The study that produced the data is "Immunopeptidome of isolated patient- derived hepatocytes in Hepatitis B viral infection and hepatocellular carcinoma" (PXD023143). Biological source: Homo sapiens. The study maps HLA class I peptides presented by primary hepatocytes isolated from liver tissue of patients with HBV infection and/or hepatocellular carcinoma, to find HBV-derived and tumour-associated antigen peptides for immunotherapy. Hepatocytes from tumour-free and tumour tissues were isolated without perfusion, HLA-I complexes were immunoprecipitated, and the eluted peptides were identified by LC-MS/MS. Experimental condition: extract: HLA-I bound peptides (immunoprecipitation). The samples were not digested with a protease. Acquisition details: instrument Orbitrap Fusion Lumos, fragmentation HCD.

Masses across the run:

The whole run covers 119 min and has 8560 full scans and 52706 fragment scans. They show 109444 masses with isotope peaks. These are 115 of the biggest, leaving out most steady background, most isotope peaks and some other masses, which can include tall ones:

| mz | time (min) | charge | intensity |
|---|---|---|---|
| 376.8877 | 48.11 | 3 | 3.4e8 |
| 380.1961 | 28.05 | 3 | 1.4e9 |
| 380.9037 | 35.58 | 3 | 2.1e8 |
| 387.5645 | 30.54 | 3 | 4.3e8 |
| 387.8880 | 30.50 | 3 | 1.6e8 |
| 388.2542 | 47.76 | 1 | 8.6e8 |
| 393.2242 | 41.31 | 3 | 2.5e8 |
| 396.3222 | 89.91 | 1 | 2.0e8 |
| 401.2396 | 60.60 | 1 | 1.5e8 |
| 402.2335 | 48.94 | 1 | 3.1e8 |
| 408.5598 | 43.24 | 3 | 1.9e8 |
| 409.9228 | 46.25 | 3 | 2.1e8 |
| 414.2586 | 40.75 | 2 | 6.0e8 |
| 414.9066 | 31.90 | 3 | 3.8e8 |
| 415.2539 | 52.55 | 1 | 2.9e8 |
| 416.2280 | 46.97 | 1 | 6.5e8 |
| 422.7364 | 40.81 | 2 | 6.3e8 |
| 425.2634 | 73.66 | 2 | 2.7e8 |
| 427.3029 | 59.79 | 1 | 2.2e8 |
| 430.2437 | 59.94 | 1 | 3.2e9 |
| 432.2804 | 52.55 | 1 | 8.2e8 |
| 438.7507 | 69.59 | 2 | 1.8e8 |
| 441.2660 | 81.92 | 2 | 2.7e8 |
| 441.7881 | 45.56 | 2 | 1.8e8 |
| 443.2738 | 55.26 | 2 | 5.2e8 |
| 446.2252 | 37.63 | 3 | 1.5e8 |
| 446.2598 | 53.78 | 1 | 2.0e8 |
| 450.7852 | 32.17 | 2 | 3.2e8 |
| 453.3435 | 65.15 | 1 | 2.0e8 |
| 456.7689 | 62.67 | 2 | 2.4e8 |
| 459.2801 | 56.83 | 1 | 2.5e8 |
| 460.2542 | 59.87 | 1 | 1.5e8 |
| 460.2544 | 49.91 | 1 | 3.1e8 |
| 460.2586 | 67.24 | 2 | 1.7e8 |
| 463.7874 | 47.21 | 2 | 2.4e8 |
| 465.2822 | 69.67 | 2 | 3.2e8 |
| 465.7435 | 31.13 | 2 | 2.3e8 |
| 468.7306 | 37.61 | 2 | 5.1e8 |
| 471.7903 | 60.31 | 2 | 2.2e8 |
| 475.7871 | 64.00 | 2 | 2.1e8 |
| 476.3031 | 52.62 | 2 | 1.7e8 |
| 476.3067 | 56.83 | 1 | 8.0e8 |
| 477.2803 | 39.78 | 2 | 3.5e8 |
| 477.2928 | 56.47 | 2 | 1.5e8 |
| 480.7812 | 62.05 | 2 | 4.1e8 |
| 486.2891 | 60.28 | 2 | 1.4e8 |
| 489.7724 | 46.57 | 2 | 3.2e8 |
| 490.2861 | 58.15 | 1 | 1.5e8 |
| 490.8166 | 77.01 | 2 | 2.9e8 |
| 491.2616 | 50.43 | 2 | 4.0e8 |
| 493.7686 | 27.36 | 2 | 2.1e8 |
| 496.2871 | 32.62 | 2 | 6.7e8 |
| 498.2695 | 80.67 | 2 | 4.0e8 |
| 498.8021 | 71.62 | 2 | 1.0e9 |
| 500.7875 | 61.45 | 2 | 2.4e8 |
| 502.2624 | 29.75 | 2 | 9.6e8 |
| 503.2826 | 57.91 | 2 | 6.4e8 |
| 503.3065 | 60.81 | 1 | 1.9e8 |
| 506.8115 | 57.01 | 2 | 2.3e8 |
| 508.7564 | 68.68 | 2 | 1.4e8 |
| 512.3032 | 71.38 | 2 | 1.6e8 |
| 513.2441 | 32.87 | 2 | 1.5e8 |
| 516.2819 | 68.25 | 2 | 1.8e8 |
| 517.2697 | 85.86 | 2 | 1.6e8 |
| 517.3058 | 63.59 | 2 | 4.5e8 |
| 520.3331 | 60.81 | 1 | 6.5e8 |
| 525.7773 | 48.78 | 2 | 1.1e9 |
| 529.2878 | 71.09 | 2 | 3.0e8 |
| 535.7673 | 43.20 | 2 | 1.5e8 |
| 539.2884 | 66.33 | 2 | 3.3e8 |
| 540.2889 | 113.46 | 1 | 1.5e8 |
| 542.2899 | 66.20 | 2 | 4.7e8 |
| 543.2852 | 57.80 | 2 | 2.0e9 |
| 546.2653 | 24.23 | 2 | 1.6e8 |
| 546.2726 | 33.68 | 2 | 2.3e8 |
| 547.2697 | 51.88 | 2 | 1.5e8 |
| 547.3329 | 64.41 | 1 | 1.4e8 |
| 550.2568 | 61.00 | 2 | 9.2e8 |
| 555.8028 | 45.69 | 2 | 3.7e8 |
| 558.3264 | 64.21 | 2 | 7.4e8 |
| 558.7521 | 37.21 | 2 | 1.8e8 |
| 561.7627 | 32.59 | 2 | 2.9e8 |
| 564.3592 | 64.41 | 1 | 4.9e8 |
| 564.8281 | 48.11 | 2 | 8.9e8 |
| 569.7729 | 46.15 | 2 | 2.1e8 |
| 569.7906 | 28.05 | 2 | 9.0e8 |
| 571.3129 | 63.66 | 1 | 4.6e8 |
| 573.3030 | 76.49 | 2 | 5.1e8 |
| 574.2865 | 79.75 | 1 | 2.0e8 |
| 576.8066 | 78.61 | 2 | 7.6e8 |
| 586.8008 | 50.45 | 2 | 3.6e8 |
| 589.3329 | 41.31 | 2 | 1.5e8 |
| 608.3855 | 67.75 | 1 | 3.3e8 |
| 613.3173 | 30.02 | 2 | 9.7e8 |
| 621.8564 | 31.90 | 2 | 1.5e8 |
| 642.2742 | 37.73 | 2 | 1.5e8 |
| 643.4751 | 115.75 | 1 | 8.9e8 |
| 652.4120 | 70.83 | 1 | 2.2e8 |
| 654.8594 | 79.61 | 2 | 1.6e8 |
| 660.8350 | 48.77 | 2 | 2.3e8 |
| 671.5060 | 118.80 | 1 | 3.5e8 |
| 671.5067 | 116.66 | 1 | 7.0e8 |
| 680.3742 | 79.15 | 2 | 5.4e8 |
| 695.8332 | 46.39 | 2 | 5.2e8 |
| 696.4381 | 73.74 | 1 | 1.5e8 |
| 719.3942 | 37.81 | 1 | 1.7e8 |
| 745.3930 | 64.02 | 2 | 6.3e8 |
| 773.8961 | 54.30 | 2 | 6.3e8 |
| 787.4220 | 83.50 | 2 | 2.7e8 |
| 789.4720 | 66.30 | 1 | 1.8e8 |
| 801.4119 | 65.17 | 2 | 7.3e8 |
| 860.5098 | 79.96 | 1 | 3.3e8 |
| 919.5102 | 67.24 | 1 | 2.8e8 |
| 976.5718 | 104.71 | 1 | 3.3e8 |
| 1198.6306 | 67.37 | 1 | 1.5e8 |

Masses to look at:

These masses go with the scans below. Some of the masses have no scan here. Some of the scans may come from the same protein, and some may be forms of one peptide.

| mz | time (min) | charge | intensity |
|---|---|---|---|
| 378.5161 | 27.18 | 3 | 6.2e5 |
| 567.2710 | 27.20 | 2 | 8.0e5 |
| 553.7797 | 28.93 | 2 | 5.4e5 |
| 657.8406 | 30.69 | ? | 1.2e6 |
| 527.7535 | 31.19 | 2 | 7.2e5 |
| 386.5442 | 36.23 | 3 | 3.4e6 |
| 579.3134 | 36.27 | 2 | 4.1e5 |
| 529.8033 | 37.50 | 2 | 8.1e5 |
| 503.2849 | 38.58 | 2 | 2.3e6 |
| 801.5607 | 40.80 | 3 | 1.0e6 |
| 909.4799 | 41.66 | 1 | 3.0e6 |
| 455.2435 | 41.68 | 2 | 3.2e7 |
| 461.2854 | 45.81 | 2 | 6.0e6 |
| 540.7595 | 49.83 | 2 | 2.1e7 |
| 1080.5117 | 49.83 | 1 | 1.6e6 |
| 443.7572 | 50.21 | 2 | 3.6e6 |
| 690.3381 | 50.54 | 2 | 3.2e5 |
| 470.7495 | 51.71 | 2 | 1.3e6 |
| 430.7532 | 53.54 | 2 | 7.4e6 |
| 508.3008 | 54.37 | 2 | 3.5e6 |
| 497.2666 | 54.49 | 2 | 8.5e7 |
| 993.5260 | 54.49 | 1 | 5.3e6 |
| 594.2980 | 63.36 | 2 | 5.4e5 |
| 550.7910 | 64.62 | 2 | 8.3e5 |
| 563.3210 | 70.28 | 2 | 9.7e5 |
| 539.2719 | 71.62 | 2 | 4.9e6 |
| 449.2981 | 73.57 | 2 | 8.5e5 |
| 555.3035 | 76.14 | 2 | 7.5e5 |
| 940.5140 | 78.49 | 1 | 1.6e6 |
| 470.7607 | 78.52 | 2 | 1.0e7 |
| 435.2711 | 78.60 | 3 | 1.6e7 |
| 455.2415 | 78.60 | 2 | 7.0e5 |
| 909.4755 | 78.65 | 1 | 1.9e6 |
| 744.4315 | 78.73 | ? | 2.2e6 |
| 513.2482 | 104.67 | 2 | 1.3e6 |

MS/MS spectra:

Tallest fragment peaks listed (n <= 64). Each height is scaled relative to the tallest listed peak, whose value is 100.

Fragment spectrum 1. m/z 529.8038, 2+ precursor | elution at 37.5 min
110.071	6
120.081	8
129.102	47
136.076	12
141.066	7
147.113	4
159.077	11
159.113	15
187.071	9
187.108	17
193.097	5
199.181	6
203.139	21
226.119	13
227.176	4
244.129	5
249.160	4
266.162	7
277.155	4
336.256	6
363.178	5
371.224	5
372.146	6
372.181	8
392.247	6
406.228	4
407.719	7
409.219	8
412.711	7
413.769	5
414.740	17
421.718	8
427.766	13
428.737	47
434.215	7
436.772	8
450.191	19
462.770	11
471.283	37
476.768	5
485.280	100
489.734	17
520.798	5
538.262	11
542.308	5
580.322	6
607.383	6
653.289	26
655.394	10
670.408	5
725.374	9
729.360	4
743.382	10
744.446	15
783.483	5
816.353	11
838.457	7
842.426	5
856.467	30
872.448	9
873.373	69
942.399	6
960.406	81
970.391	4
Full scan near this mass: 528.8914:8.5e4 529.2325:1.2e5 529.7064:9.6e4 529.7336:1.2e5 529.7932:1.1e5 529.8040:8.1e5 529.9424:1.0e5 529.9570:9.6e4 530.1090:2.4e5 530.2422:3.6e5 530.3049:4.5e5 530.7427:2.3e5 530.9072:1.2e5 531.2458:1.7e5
Interpreted peaks: y2 = 203.139, y5 = 607.383, y6 = 744.446, y7++ = 436.772, b2 = 187.071, b5 = 580.322, b6 = 743.382, b7 = 856.467, b7++ = 428.737, b8++ = 485.280, b4-H2O = 434.215, b6-H2O = 725.374, b7-H2O = 838.457, b8-NH3++ = 476.768, a2 = 159.077, precursor-H2O++ = 520.798, internal HKYL = 542.308, imm(H) = 110.071, imm(Y) = 136.076
Rank 1: DAKHKYLIA (99%)
From: Insulin receptor substrate 2 (IRS2, Q9Y4H2)

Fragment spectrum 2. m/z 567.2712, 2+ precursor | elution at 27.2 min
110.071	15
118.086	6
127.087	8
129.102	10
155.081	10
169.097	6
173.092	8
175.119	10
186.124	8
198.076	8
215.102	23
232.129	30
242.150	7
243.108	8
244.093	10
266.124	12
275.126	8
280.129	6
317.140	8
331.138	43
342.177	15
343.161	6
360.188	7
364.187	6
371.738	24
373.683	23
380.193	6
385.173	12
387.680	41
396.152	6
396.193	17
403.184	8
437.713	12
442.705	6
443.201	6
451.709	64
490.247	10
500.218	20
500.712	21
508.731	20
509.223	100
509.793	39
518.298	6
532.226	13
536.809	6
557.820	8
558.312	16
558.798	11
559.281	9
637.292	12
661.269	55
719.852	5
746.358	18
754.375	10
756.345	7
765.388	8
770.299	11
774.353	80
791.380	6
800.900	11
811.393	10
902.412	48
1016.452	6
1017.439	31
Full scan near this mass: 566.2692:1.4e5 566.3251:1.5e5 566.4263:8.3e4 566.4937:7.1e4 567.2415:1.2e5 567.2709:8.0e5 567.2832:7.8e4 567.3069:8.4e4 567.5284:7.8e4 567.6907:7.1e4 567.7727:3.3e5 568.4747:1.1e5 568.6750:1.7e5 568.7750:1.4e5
Interpreted peaks: y1 = 118.086, y2 = 232.129, y3 = 360.188, b2 = 266.124, b3 = 403.184, b4 = 532.226, b5 = 661.269, b5++ = 331.138, b6 = 774.353, b6++ = 387.680, b7 = 902.412, b7++ = 451.709, b8 = 1016.452, b8++ = 508.731, y2-NH3 = 215.102, y3-H2O = 342.177, y3-NH3 = 343.161, b3-H2O = 385.173, b6-H2O = 756.345, b7-H2O++ = 442.705, b7-NH3++ = 443.201, b8-NH3++ = 500.218, a6 = 746.358, internal IQ = 242.150, internal QN = 243.108, internal HEE = 396.152, imm(H) = 110.071
Rank 1: HQHEEIQNV (99%)
From: Atlastin-3 (ATL3, Q6DD88)

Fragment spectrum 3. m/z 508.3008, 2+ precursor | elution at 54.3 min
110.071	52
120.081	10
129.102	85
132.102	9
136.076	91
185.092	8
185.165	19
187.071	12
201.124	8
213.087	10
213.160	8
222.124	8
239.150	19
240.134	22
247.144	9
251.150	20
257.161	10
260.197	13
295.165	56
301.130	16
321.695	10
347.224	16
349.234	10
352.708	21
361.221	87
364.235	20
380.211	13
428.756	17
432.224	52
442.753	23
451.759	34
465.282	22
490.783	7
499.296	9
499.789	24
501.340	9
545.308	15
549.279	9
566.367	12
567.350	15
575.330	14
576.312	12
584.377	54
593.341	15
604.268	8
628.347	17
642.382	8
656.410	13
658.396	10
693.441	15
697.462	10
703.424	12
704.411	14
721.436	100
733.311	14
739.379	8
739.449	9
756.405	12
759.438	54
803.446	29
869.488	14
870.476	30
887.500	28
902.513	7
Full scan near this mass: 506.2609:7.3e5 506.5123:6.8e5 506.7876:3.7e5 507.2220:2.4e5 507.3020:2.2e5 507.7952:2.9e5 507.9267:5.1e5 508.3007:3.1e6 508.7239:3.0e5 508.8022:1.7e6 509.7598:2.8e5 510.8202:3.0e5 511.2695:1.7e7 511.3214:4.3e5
Interpreted peaks: y1 = 132.102, y2 = 295.165, y3 = 432.224, y4 = 545.308, y5 = 658.396, y6 = 759.438, y7 = 887.500, b2 = 257.161, b5 = 584.377, b6 = 721.436, b6++ = 361.221, b7++ = 442.753, y7-H2O = 869.488, y7-NH3 = 870.476, b2-H2O = 239.150, b2-NH3 = 240.134, b5-H2O = 566.367, b5-NH3 = 567.350, b6-H2O = 703.424, b6-NH3 = 704.411, b6-NH3++ = 352.708, a6 = 693.441, precursor-H2O++ = 499.296, precursor-NH3++ = 499.789, internal LH = 251.150, internal HY = 301.130, internal LLH = 364.235, internal TLLH = 465.282, imm(H) = 110.071, imm(Y) = 136.076
Rank 1: KQTLLHYL (50%); KQTLLHYI (50%)
From: Formin-like protein 2 (FMNL2, Q96PY5) (or a close relative)

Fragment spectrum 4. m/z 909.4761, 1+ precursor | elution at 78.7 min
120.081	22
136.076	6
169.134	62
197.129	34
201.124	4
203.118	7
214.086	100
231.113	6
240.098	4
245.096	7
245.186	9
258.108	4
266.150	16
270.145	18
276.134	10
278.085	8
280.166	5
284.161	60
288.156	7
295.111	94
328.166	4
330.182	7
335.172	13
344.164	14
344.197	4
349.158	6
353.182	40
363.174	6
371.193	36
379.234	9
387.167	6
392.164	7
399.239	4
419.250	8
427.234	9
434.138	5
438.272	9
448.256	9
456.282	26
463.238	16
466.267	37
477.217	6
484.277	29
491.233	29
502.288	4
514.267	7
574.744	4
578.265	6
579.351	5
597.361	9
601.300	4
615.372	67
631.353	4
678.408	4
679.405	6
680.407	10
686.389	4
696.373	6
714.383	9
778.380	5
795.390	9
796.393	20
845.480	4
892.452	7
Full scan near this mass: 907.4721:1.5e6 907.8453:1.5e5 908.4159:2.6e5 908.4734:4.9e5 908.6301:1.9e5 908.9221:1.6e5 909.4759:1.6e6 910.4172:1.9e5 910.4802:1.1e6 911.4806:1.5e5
Interpreted peaks: y2 = 245.186, y4 = 419.250, y6 = 615.372, b2 = 295.111, b3 = 392.164, b4 = 491.233, b5 = 578.265, b7 = 778.380, y6-H2O = 597.361, b2-CH4SO = 231.113, b3-CH4SO = 328.166, b4-CH4SO = 427.234, b5-CH4SO = 514.267, b6-CH4SO = 601.300, b7-CH4SO = 714.383, a4 = 463.238, precursor-CH4SO = 845.480, precursor-NH3 = 892.452, internal PVS-H2O = 266.150, internal SSL-H2O = 270.145, internal PVS = 284.161, internal SSL = 288.156, internal M[+15.9949]PV = 344.164, internal PVSS = 371.193, internal PVSSL = 484.277, imm(F) = 120.081
Rank 1: FM[+15.9949]PVSSLI (99%)
From: pre-rRNA 2'-O-ribose RNA methyltransferase FTSJ3 (FTSJ3, Q8IY81)

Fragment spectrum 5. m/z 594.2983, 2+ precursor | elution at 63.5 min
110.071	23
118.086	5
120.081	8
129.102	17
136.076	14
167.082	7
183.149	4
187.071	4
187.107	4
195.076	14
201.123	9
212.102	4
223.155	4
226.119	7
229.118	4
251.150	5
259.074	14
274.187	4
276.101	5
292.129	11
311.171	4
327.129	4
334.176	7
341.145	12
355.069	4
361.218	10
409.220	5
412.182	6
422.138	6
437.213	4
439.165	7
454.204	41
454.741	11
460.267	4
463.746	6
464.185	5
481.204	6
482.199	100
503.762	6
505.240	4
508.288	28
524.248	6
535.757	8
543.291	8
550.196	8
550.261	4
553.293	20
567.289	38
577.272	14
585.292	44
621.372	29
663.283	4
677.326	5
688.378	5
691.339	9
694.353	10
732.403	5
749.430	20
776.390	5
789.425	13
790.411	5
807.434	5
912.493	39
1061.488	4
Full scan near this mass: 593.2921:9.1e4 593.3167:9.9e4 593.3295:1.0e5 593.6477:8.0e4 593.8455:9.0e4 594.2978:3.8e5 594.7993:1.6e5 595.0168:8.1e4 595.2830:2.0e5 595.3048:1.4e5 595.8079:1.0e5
Interpreted peaks: y1 = 118.086, y2 = 274.187, y3 = 361.218, y4 = 508.288, y5 = 621.372, y6 = 749.430, y7 = 912.493, b2 = 276.101, b3 = 439.165, b8++ = 535.757, y6-NH3 = 732.403, b2-CH4SO = 212.102, b2-NH3 = 259.074, b3-NH3 = 422.138, b4-NH3 = 550.196, b5-NH3 = 663.283, precursor-H2O++ = 585.292, imm(F) = 120.081, imm(Y) = 136.076
Rank 1: QM[+15.9949]YQLFSRV (99%)
From: Cullin-4A (CUL4A, Q13619)

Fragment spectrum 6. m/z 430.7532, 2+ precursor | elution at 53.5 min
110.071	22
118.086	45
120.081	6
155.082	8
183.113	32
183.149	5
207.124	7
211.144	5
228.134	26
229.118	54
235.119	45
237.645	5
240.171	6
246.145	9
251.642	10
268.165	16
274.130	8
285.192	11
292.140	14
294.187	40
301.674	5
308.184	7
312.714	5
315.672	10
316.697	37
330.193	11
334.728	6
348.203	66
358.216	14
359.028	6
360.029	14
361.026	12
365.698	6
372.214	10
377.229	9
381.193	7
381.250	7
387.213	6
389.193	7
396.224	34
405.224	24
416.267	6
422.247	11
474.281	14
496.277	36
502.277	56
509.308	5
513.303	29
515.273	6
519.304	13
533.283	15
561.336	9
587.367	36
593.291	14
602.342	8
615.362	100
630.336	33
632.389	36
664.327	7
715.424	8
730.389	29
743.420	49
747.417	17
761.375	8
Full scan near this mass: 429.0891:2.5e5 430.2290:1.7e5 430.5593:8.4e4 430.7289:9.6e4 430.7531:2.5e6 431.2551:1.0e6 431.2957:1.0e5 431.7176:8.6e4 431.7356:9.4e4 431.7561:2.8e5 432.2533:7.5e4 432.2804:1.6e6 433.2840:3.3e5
Interpreted peaks: y1 = 118.086, y2 = 246.145, y5 = 513.303, y7 = 747.417, b2 = 211.144, b3 = 348.203, b5 = 502.277, b5++ = 251.642, b6 = 615.362, b6++ = 308.184, b7 = 743.420, b7++ = 372.214, y2-H2O = 228.134, y2-NH3 = 229.118, y5-NH3 = 496.277, y7-NH3 = 730.389, y7-NH3++ = 365.698, b3-H2O = 330.193, a2 = 183.149, a5 = 474.281, a6 = 587.367, a7 = 715.424, internal PG = 155.082, internal PH-CO = 207.124, internal PH = 235.119, internal PGL = 268.165, internal HPG = 292.140, internal PHPG = 389.193, internal PGLQ = 396.224, internal HPGL = 405.224, internal PHPGLQ = 630.336, imm(H) = 110.071
Rank 1: LPHPGLQV (99%)
From: Atlastin-3 (ATL3, Q6DD88)

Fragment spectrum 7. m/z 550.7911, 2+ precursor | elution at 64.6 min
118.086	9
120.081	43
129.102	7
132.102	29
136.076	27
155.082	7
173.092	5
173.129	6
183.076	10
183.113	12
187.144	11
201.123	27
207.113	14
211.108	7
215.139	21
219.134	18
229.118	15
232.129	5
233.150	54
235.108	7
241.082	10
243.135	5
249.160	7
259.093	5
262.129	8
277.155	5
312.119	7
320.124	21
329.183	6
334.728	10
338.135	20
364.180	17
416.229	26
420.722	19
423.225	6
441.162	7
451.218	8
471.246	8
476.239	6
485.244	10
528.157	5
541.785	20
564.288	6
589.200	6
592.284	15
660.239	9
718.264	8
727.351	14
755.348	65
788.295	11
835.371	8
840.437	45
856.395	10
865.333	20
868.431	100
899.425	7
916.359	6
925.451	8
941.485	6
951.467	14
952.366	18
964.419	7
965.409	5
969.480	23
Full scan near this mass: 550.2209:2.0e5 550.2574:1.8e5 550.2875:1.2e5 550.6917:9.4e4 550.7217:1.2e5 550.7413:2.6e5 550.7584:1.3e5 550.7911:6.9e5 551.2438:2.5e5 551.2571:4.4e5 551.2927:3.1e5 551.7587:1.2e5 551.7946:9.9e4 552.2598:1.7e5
Interpreted peaks: y1 = 132.102, y2 = 233.150, b5 = 592.284, b6 = 755.348, b7 = 868.431, b8 = 969.480, b8++ = 485.244, y2-H2O = 215.139, b8-H2O = 951.467, b8-H2O++ = 476.239, a5 = 564.288, a6 = 727.351, a7 = 840.437, a8 = 941.485, precursor-H2O++ = 541.785, imm(Y) = 136.076
Rank 1: SQRGYYLTL (99%)
From: Uroplakin-3b-like protein 1 (UPK3BL1, B0FP48)

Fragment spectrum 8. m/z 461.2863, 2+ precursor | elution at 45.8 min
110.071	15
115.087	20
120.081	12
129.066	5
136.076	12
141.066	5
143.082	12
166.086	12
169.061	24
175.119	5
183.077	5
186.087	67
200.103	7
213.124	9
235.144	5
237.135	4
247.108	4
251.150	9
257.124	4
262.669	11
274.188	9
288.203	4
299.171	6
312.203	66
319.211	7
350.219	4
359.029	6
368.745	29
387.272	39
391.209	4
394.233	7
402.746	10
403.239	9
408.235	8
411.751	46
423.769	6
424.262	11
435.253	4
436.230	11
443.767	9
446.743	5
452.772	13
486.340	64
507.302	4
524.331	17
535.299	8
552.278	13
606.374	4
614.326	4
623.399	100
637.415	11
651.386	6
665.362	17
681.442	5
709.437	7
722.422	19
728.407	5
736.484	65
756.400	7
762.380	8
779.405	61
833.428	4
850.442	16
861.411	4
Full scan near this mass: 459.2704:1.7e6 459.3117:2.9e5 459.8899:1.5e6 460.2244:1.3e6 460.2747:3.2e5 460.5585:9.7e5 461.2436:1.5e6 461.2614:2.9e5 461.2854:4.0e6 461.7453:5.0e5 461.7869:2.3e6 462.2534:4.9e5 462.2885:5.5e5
Interpreted peaks: y2 = 274.188, y3 = 387.272, y4 = 486.340, y5 = 623.399, y5++ = 312.203, y6 = 736.484, y6++ = 368.745, b2 = 186.087, b3 = 299.171, b4 = 436.230, b5 = 535.299, b7++ = 402.746, y5-NH3 = 606.374, y7-NH3++ = 424.262, b2-NH3 = 169.061, b7-NH3++ = 394.233, a4 = 408.235, a5 = 507.302, precursor-NH3++ = 452.772, internal HV = 237.135, internal LH = 251.150, internal LHV = 350.219, imm(H) = 110.071
Rank 1: GQLHVLRV (99%)
From: Uroplakin-3b-like protein 1 (UPK3BL1, B0FP48)

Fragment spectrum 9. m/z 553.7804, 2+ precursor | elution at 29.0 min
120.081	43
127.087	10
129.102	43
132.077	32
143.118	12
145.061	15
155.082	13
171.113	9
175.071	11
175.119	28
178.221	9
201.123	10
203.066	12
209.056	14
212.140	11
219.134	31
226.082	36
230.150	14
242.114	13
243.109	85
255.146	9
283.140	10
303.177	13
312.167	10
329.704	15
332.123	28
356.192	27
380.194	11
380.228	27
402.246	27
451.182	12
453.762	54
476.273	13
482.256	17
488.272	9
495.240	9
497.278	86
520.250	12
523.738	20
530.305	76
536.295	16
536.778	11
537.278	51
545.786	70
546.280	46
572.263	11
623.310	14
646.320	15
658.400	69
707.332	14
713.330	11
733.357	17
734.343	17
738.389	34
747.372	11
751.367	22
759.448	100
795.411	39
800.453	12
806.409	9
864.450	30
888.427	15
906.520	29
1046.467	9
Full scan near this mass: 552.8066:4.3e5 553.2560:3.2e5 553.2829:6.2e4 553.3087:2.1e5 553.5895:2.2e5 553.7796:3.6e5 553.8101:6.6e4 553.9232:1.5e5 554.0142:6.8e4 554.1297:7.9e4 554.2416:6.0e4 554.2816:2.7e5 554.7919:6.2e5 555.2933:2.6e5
Interpreted peaks: y2 = 219.134, y4 = 476.273, y5 = 623.310, y6 = 751.367, y7 = 864.450, b2 = 243.109, b3 = 356.192, b6++ = 380.194, b7 = 888.427, b8++ = 495.240, y2-H2O = 201.123, y6-H2O = 733.357, y6-NH3 = 734.343, y7-CH4SO = 800.453, b2-NH3 = 226.082
Rank 1: NQIQM[+15.9949]KETV (99%)
From: Cullin-4A (CUL4A, Q13619) (or a close relative)

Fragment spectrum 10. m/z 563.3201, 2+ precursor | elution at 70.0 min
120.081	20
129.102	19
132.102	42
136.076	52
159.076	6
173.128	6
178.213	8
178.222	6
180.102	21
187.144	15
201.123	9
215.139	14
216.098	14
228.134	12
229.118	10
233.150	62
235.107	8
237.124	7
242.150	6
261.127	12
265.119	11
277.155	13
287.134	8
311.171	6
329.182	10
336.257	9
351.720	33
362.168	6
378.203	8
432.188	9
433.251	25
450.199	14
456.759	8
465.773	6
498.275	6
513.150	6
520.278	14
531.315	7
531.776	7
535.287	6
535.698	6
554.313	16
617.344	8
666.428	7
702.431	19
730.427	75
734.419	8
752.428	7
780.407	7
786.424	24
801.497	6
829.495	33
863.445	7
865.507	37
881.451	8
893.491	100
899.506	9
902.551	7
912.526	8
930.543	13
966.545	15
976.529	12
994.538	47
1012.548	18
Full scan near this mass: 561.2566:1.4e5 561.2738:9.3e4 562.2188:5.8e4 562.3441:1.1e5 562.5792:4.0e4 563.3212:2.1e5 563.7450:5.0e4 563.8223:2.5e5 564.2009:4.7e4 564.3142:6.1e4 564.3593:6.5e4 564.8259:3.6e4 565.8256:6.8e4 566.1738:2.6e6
Interpreted peaks: y1 = 132.102, y2 = 233.150, y6 = 752.428, y7 = 865.507, y8 = 1012.548, b2 = 261.127, b5 = 617.344, b6 = 730.427, b7 = 893.491, b8 = 994.538, y2-H2O = 215.139, y3-H2O = 378.203, y6-H2O = 734.419, b6-CH4SO = 666.428, b7-CH4SO = 829.495, b8-CH4SO = 930.543, b8-H2O = 976.529, a6 = 702.431, a8 = 966.545, precursor-H2O++ = 554.313, internal SI-CO = 173.128, internal SI = 201.123, internal YT-CO = 237.124, internal YT = 265.119, internal IY = 277.155, imm(Y) = 136.076
Rank 1: IM[+15.9949]LRSIYTI (99%)
From: Inositol 1,4,5-trisphosphate-gated calcium channel ITPR2 (ITPR2, Q14571)

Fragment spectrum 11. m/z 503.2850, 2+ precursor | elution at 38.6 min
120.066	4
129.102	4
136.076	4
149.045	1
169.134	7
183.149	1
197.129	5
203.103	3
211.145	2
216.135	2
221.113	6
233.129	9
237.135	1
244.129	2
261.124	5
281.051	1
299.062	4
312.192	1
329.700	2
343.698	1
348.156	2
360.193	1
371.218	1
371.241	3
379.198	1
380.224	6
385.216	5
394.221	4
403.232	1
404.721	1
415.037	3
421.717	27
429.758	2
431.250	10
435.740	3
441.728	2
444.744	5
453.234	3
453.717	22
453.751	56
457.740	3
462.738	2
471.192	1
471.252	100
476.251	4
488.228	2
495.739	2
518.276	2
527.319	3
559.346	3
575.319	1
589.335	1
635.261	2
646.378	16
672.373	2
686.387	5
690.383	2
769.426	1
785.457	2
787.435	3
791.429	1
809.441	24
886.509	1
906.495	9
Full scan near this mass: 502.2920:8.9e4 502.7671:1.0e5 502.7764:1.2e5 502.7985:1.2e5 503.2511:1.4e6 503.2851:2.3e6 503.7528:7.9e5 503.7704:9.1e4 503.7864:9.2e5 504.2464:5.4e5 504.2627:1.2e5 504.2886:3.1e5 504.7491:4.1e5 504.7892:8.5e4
Interpreted peaks: y1 = 120.066, y2 = 221.113, y4 = 431.250, y5 = 559.346, y6 = 646.378, y7 = 809.441, y8 = 906.495, y8++ = 453.751, b2 = 197.129, b3 = 360.193, b5 = 575.319, b6 = 672.373, b7 = 785.457, b8 = 886.509, y2-H2O = 203.103, y7-H2O = 791.429, y8-H2O++ = 444.744, a2 = 169.134, internal PIT = 312.192, internal PYS = 348.156, internal YSK = 379.198, internal PYSK = 476.251, internal PYSKPI = 686.387, imm(Y) = 136.076
Rank 1: VPYSKPITT (99%)
From: Diacylglycerol O-acyltransferase 2 (DGAT2, Q96PD7)

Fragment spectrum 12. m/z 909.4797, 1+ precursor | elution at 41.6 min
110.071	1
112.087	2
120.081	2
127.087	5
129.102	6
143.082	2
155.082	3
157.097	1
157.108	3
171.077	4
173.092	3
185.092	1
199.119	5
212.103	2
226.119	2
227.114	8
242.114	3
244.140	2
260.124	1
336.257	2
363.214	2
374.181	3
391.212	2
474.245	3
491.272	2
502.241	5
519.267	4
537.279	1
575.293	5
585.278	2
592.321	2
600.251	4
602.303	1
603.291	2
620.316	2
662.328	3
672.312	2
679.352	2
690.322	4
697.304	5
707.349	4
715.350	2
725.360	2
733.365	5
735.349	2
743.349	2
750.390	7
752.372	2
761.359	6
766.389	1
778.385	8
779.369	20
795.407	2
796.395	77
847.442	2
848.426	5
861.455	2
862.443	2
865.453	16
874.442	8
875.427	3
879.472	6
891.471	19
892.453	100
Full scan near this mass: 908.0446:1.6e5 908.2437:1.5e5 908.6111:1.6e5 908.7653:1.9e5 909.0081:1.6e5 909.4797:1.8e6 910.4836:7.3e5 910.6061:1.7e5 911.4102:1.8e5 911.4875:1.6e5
Interpreted peaks: b2 = 244.140, b3 = 391.212, b4 = 519.267, b5 = 620.316, b6 = 707.349, b7 = 778.385, b4-NH3 = 502.241, b5-H2O = 602.303, b5-NH3 = 603.291, b6-NH3 = 690.322, b7-NH3 = 761.359, a3 = 363.214, a4 = 491.272, a5 = 592.321, a6 = 679.352, a7 = 750.390, precursor-H2O = 891.471, precursor-NH3 = 892.453, internal TSA-H2O = 242.114, internal TSA = 260.124, imm(R-NH3) = 112.087, imm(F) = 120.081
Rank 1: RSFQTSAI (99%)
From: ATP synthase F(0) complex subunit C2, mitochondrial (ATP5MC2, Q06055)

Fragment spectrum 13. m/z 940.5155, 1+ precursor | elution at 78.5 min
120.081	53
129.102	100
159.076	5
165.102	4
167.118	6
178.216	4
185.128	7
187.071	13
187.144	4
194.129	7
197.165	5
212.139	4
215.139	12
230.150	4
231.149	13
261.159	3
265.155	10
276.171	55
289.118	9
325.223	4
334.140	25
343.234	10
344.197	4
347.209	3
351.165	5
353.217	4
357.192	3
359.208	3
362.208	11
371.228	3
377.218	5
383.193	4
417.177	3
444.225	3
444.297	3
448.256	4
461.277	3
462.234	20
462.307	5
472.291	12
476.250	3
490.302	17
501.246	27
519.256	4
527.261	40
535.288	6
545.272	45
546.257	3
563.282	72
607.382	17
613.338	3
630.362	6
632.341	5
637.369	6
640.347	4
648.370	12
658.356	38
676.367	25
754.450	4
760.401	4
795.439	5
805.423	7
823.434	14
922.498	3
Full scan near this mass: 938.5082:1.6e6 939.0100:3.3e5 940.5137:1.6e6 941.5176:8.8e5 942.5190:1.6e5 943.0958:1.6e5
Interpreted peaks: y2 = 265.155, y5 = 607.382, y6 = 754.450, b2 = 187.071, b3 = 334.140, b4 = 462.234, b5 = 563.282, b6 = 676.367, b7 = 823.434, y4-H2O = 461.277, b4-H2O = 444.225, b5-H2O = 545.272, b5-NH3 = 546.257, b6-H2O = 658.356, b7-H2O = 805.423, a2 = 159.076, a5 = 535.288, a6 = 648.370, a7 = 795.439, precursor-H2O = 922.498, internal TL-CO = 187.144, internal KT-H2O = 212.139, internal TL = 215.139, internal KT = 230.150, internal LF = 261.159, internal FK = 276.171, internal KTL-H2O = 325.223, internal KTL = 343.234, internal TLF-H2O = 344.197, internal AFK = 347.209, internal FKT-H2O = 359.208, internal TLF = 362.208, internal FKT = 377.218, internal AFKT = 448.256, internal FKTL = 490.302, imm(F) = 120.081
Rank 1: DAFKTLFV (99%)
From: U1 small nuclear ribonucleoprotein 70 kDa (SNRNP70, P08621)

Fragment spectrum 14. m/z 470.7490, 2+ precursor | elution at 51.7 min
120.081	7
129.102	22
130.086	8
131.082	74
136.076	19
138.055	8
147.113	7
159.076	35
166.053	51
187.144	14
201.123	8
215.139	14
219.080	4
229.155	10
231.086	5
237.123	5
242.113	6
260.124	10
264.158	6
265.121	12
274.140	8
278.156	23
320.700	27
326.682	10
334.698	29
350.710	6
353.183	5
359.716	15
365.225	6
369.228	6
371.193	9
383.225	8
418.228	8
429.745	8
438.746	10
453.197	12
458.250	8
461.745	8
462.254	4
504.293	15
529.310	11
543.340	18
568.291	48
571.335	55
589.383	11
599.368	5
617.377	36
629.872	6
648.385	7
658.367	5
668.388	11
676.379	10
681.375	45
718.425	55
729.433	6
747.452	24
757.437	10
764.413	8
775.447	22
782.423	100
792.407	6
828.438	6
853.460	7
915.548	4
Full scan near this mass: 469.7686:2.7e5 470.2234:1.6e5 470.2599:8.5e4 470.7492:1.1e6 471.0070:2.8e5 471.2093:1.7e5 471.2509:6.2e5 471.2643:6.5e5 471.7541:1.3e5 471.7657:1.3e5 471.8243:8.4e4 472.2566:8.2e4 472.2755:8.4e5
Interpreted peaks: y1 = 166.053, y2 = 265.121, y4 = 568.291, y5 = 681.375, y6 = 782.423, y7 = 853.460, b2 = 159.076, b3 = 260.124, b5 = 529.310, b6 = 676.379, b7 = 775.447, y2-CH4SO = 201.123, y4-CH4SO = 504.293, y5-CH4SO = 617.377, y6-CH4SO = 718.425, y6-H2O = 764.413, y7-H2O++ = 418.228, b3-H2O = 242.113, b6-H2O = 658.367, b7-H2O = 757.437, a2 = 131.082, a6 = 648.385, a7 = 747.452, precursor-H2O++ = 461.745, internal TI-CO = 187.144, internal TI = 215.139, imm(F) = 120.081
Rank 1: SATIRFVM[+15.9949] (99%)
From: Tether containing UBX domain for GLUT4 (ASPSCR1, Q9BZE9)

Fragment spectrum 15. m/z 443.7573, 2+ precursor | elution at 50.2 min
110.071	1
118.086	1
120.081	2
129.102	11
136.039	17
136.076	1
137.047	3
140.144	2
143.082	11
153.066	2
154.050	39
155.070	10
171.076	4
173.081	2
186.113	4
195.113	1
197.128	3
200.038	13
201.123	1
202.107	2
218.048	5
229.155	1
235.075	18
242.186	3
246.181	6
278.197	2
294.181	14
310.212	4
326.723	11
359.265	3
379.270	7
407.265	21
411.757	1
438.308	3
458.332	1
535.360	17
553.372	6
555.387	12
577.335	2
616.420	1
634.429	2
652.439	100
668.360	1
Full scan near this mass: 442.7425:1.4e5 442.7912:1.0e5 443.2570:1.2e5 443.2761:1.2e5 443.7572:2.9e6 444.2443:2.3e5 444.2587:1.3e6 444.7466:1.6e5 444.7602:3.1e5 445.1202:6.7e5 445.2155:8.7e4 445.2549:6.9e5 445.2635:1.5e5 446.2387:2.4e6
Interpreted peaks: y1 = 118.086, y2 = 246.181, y3 = 359.265, y4 = 458.332, y5 = 555.387, y5++ = 278.197, y6 = 652.439, y6++ = 326.723, b2 = 235.075, y2-NH3 = 229.155, b2-CH4SO = 171.076, b6-CH4SO = 577.335, precursor-CH4SO++ = 411.757, internal PP = 195.113, internal PV = 197.128, internal IK = 242.186, internal PPV = 294.181, internal PVI = 310.212, internal PPVI = 407.265, internal PVIK = 438.308, internal PPVIK = 535.360
Rank 1: SM[+15.9949]PPVIKV (99%)
From: Protein Z-dependent protease inhibitor (SERPINA10, Q9UK55)

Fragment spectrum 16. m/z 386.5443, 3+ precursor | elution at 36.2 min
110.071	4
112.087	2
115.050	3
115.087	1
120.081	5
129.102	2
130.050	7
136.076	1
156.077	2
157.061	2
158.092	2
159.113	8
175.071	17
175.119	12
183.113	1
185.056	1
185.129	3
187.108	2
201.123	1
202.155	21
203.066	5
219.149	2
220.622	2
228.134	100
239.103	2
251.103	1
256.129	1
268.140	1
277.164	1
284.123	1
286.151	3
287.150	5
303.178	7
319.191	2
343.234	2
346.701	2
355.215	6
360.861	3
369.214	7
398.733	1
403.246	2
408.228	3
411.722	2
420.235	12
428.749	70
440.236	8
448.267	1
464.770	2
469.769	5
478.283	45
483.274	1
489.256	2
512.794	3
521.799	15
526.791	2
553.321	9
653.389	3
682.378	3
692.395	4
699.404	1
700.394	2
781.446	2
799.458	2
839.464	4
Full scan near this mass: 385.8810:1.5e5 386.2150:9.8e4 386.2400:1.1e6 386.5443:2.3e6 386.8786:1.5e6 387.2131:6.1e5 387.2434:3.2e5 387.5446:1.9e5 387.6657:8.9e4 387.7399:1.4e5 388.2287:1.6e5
Interpreted peaks: y1 = 175.119, y2 = 303.178, y3 = 440.236, y3++ = 220.622, y4 = 553.321, y4++ = 277.164, y5++ = 355.215, y6++ = 428.749, y7++ = 478.283, y7+++ = 319.191, y8++ = 521.799, b2 = 203.066, y1-NH3 = 158.092, y2-NH3 = 286.151, y5-NH3 = 692.395, y5-NH3++ = 346.701, y6-NH3 = 839.464, y6-NH3++ = 420.235, y7-NH3++ = 469.769, y8-H2O++ = 512.794, b2-H2O = 185.056, b3-H2O = 284.123, a2 = 175.071, internal SV-CO = 159.113, internal SV = 187.108, internal VFR = 403.246, imm(H) = 110.071, imm(R-NH3) = 112.087, imm(F) = 120.081
Rank 1: DSVFRIHQR (99%)
From: Fibrillin-2 (FBN2, P35556)

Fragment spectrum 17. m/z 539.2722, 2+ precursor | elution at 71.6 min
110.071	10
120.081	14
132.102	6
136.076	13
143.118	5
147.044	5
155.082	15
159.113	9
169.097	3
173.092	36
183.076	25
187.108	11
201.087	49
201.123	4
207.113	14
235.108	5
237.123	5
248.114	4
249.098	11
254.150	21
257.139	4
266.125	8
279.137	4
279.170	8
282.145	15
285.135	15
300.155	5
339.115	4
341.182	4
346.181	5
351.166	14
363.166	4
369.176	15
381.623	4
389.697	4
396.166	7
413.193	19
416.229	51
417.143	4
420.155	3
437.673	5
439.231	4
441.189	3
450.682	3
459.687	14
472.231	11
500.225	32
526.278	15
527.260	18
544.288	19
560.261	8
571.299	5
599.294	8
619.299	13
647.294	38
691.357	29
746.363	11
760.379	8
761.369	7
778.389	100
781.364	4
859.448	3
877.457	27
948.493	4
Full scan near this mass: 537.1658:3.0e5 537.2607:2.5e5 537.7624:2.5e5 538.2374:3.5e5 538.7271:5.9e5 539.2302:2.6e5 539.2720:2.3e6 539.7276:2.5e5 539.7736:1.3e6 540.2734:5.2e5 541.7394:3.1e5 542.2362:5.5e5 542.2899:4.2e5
Interpreted peaks: y1 = 132.102, y2 = 279.170, y3 = 416.229, y4 = 544.288, y5 = 691.357, y5++ = 346.181, y6 = 778.389, y6++ = 389.697, y7 = 877.457, y7++ = 439.231, y8 = 948.493, b2 = 201.087, b3 = 300.155, y4-H2O = 526.278, y4-NH3 = 527.260, y6-H2O = 760.379, y6-NH3 = 761.369, y7-H2O = 859.448, b2-H2O = 183.076, b3-H2O = 282.145, b4-H2O = 369.176, b7-H2O = 781.364, a2 = 173.092, internal VS-CO = 159.113, internal VS-H2O = 169.097, internal VS = 187.108, internal SF-CO = 207.113, internal SF = 235.108, internal HF-CO = 257.139, internal QH = 266.125, internal HF = 285.135, internal SFQ = 363.166, internal FQH = 413.193, internal SFQH = 500.225, internal FQHF = 560.261, imm(H) = 110.071, imm(F) = 120.081
Rank 1: EAVSFQHFI (99%)
From: Translin-associated protein X (TSNAX, Q99598)

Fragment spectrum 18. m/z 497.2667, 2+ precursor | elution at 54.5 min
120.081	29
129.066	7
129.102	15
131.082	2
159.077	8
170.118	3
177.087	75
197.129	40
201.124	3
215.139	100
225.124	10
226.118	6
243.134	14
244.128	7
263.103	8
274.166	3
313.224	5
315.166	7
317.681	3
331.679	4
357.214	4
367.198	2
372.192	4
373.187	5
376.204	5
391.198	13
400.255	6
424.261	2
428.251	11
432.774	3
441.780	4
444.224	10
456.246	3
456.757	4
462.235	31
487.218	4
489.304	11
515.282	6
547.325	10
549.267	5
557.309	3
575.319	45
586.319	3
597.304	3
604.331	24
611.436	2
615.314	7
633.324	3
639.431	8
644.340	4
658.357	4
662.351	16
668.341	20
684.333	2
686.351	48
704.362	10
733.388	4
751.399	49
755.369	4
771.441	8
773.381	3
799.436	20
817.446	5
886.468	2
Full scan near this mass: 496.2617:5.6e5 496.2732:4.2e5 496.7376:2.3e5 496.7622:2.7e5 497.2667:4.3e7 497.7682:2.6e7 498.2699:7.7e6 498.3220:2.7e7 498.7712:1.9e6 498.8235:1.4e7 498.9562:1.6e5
Interpreted peaks: y2 = 177.087, y5 = 489.304, y6 = 604.331, y7 = 751.399, y7++ = 376.204, b2 = 243.134, b5 = 633.324, b6 = 704.362, b7 = 817.446, y2-H2O = 159.077, y6-H2O = 586.319, y7-H2O = 733.388, y7-H2O++ = 367.198, b2-H2O = 225.124, b3-H2O = 372.192, b4-H2O = 487.218, b5-H2O = 615.314, b6-H2O = 686.351, b7-H2O = 799.436, b8-H2O = 886.468, a2 = 215.139, internal IS = 201.124, internal DK = 244.128, internal FD = 263.103, internal KAI = 313.224, internal DKA = 315.166, internal FDK = 391.198, internal KAIS = 400.255, internal DKAI = 428.251, internal FDKA = 462.235, imm(F) = 120.081
Rank 1: EIFDKAISA (99%)
From: Bifunctional epoxide hydrolase 2 (EPHX2, P34913)

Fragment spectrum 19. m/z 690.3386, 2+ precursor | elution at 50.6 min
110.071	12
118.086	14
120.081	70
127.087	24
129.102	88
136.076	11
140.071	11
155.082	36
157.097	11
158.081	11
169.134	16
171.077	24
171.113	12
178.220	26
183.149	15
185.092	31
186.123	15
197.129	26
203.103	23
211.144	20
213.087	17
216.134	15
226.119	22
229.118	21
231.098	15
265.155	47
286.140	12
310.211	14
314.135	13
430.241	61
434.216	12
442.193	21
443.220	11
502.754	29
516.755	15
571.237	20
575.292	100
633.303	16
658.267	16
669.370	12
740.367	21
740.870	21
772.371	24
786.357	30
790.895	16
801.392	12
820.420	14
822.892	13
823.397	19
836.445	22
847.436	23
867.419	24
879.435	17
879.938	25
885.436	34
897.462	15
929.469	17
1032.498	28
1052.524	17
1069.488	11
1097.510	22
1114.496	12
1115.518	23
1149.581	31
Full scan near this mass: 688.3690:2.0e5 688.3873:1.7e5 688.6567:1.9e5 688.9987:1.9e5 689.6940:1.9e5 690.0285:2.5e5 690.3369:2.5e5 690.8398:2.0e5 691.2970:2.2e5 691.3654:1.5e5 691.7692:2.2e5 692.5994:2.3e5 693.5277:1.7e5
Interpreted peaks: y1 = 118.086, y2 = 265.155, y7 = 836.445, y9 = 1052.524, y10 = 1149.581, y10++ = 575.292, b2 = 231.098, b10 = 1115.518, b2-H2O = 213.087, b10-H2O = 1097.510, a2 = 203.103, internal TPS = 286.140, internal PSE = 314.135, internal PSEQ = 442.193, internal PSEQE = 571.237, internal PSEQES = 658.267, imm(F) = 120.081
Rank 1: ETPSEQESKVFV (90%)
From: Calmin (CLMN, Q96JQ2)

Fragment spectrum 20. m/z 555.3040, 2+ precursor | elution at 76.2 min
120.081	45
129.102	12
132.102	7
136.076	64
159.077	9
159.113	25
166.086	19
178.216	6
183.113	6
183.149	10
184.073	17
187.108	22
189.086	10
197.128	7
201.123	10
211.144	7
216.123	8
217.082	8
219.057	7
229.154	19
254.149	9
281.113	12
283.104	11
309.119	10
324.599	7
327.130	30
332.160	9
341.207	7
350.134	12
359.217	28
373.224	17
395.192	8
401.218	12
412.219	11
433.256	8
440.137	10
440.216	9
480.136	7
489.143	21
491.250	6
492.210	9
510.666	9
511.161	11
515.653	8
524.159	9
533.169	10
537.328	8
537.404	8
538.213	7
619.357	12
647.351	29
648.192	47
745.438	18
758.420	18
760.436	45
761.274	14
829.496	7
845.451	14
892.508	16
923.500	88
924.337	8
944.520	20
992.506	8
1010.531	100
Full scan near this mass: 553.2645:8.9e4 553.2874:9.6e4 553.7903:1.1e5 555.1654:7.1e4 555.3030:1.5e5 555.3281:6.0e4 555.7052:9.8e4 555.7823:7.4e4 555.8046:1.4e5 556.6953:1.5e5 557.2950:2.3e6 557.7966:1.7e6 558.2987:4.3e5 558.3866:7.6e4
Interpreted peaks: y1 = 166.086, y2 = 281.113, y4 = 491.250, y5 = 647.351, y6 = 760.436, y7 = 923.500, y8 = 1010.531, b2 = 187.108, b5 = 619.357, b7 = 829.496, b8 = 944.520, b3-H2O = 332.160, a2 = 159.113, internal PL-CO = 183.149, internal PL = 211.144, internal YLR = 433.256, imm(F) = 120.081, imm(Y) = 136.076
Rank 1: VSYLRPLDF (99%)
From: KIF-binding protein (KIFBP, Q96EK5)

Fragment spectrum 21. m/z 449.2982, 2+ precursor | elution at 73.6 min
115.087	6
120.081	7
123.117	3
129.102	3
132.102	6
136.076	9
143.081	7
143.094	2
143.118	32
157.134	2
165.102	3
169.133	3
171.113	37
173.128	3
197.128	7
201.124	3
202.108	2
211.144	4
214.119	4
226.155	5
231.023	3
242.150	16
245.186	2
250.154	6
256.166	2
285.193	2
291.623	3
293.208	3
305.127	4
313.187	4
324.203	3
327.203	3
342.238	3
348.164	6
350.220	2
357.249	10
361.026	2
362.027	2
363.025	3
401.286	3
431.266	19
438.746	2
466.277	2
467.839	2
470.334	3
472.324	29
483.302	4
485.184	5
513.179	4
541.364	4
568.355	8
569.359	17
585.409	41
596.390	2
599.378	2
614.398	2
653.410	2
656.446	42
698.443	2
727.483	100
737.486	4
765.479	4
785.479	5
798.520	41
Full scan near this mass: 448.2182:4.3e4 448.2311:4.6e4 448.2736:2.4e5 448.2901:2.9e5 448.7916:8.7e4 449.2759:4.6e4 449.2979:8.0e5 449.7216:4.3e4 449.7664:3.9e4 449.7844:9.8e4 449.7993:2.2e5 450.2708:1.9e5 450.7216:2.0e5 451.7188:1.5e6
Interpreted peaks: y1 = 132.102, y2 = 245.186, y3 = 401.286, y4 = 472.324, y5 = 585.409, y5++ = 293.208, y6 = 656.446, y7 = 727.483, y8 = 798.520, b2 = 171.113, b3 = 242.150, b4 = 313.187, b7 = 653.410, a2 = 143.118, a4 = 285.193, internal AA-CO = 115.087, internal AA = 143.081, internal AAA = 214.119, internal AAL = 256.166, internal AAAL = 327.203
Rank 1: VAAALARLL (99%)
From: Signal peptide peptidase-like 2B (SPPL2B, Q8TCT7)

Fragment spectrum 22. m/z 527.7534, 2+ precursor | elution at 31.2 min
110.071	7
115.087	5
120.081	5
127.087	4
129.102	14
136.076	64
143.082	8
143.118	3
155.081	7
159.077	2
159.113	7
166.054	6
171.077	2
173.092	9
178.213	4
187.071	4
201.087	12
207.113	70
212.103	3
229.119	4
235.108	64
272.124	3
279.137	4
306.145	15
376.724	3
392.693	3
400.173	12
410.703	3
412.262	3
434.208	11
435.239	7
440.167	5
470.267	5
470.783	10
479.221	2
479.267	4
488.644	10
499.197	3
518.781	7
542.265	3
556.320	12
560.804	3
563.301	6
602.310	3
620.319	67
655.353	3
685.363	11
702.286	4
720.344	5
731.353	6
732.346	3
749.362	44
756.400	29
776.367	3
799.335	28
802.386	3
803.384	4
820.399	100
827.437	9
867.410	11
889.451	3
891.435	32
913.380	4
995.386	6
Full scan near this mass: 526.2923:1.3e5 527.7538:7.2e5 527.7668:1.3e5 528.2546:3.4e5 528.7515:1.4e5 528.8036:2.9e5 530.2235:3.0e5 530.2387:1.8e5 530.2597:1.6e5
Interpreted peaks: y1 = 166.054, y2 = 279.137, y3 = 435.239, y4 = 563.301, y5 = 620.319, y6 = 749.362, y7 = 820.399, y7++ = 410.703, y8 = 891.435, b2 = 235.108, b3 = 306.145, b7 = 776.367, b8 = 889.451, y5-CH4SO = 556.320, y6-CH4SO = 685.363, y6-H2O = 731.353, y7-CH4SO = 756.400, y7-H2O = 802.386, y8-CH4SO = 827.437, a2 = 207.113, internal AA-CO = 115.087, internal AA = 143.082, internal EG-CO = 159.077, internal AE-CO = 173.092, internal EG = 187.071, internal AE = 201.087, internal AAE = 272.124, imm(Y) = 136.076
Rank 1: YAAEGQRLM[+15.9949] (99%)
From: Cullin-4A (CUL4A, Q13619)

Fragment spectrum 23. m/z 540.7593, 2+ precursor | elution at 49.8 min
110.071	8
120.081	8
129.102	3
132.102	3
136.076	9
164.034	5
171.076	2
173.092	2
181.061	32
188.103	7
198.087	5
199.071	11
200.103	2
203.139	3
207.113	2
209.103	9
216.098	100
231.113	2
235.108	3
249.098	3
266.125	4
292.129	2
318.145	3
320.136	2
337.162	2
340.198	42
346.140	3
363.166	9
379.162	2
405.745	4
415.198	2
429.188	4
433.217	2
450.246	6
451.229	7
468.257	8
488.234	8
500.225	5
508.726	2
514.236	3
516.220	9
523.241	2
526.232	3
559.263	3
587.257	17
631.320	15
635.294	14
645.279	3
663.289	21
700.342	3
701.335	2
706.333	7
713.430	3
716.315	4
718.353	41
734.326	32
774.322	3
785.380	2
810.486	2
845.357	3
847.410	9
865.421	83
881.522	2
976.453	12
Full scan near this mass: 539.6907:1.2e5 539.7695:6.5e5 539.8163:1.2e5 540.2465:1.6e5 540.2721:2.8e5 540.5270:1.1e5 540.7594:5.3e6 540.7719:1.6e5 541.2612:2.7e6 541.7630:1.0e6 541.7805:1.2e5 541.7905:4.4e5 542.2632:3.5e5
Interpreted peaks: y1 = 132.102, y2 = 203.139, y3 = 340.198, y4 = 468.257, y5 = 631.320, y6 = 718.353, y7 = 865.421, y7++ = 433.217, b2 = 216.098, b3 = 363.166, y4-H2O = 450.246, y4-NH3 = 451.229, y6-H2O = 700.342, y7-H2O = 847.410, y8-NH3 = 976.453, y8-H2O++ = 488.234, b2-H2O = 198.087, b2-NH3 = 199.071, b3-NH3 = 346.140, a2 = 188.103, internal FS-CO = 207.113, internal HA = 209.103, internal FS = 235.108, internal QH = 266.125, internal YQ = 292.129, internal QHA = 337.162, internal SYQ = 379.162, internal YQH = 429.188, internal YQHA = 500.225, internal SYQH = 516.220, internal QFSY = 526.232, imm(H) = 110.071, imm(F) = 120.081, imm(Y) = 136.076
Rank 1: SQFSYQHAI (99%)
From: Eukaryotic translation initiation factor 3 subunit H (EIF3H, O15372)

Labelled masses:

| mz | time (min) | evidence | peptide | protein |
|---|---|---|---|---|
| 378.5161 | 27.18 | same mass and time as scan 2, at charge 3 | HQHEEIQNV | ATL3 |
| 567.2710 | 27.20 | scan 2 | HQHEEIQNV | ATL3 |
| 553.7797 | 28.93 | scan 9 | NQIQM[+15.9949]KETV | CUL4A (or a close relative) |
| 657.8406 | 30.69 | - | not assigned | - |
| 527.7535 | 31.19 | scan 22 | YAAEGQRLM[+15.9949] | CUL4A |
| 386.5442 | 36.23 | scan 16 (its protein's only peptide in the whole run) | DSVFRIHQR | FBN2 (rests on one peptide) |
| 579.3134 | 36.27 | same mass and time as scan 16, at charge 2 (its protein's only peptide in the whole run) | DSVFRIHQR | FBN2 (rests on one peptide) |
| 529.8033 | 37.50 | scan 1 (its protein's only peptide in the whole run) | DAKHKYLIA | IRS2 (rests on one peptide) |
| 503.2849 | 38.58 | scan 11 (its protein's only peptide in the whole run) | VPYSKPITT | DGAT2 (rests on one peptide) |
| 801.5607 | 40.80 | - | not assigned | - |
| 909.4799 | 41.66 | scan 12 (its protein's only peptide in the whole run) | RSFQTSAI | ATP5MC2 (rests on one peptide) |
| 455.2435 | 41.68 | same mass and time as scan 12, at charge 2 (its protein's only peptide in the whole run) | RSFQTSAI | ATP5MC2 (rests on one peptide) |
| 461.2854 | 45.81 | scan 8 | GQLHVLRV | UPK3BL1 |
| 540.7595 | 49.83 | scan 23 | SQFSYQHAI | EIF3H |
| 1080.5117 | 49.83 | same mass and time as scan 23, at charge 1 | SQFSYQHAI | EIF3H |
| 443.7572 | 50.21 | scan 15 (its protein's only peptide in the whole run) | SM[+15.9949]PPVIKV | SERPINA10 (rests on one peptide) |
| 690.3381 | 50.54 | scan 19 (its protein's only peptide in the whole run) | ETPSEQESKVFV | CLMN (rests on one peptide) |
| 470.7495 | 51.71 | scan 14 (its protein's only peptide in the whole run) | SATIRFVM[+15.9949] | ASPSCR1 (rests on one peptide) |
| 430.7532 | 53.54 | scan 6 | LPHPGLQV | ATL3 |
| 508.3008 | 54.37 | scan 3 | KQTLLHYL (I or L uncertain) | FMNL2 (or a close relative) |
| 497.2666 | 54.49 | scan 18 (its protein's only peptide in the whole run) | EIFDKAISA | EPHX2 (rests on one peptide) |
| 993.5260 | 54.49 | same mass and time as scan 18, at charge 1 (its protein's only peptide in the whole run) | EIFDKAISA | EPHX2 (rests on one peptide) |
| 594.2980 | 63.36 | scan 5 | QM[+15.9949]YQLFSRV | CUL4A |
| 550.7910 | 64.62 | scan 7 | SQRGYYLTL | UPK3BL1 |
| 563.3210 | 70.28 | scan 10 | IM[+15.9949]LRSIYTI | ITPR2 |
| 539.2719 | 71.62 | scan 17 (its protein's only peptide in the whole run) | EAVSFQHFI | TSNAX (rests on one peptide) |
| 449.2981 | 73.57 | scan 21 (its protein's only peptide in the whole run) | VAAALARLL | SPPL2B (rests on one peptide) |
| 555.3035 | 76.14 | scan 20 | VSYLRPLDF | KIFBP |
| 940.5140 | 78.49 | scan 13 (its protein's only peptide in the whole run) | DAFKTLFV | SNRNP70 (rests on one peptide) |
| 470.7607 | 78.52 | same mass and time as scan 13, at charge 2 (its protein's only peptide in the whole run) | DAFKTLFV | SNRNP70 (rests on one peptide) |
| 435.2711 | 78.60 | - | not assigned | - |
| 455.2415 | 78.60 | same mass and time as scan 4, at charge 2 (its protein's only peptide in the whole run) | FM[+15.9949]PVSSLI | FTSJ3 (rests on one peptide) |
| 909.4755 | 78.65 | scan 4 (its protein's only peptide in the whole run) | FM[+15.9949]PVSSLI | FTSJ3 (rests on one peptide) |
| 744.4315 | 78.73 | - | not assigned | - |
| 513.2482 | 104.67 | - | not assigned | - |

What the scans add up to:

- Scans 2 and 6: 2 peptides of Atlastin-3 (ATL3, Q6DD88). These scans cover residues 241-249 and 265-272 of its 541 residues.
- Scans 5, 9 and 22: 3 peptides of Cullin-4A (CUL4A, Q13619). These scans cover residues 243-251, 321-329 and 670-678 of its 759 residues. 1 of the peptides could also come from a close relative.
- Scans 7 and 8: 2 peptides of Uroplakin-3b-like protein 1 (UPK3BL1, B0FP48). These scans cover residues 112-120 and 131-138 of its 263 residues.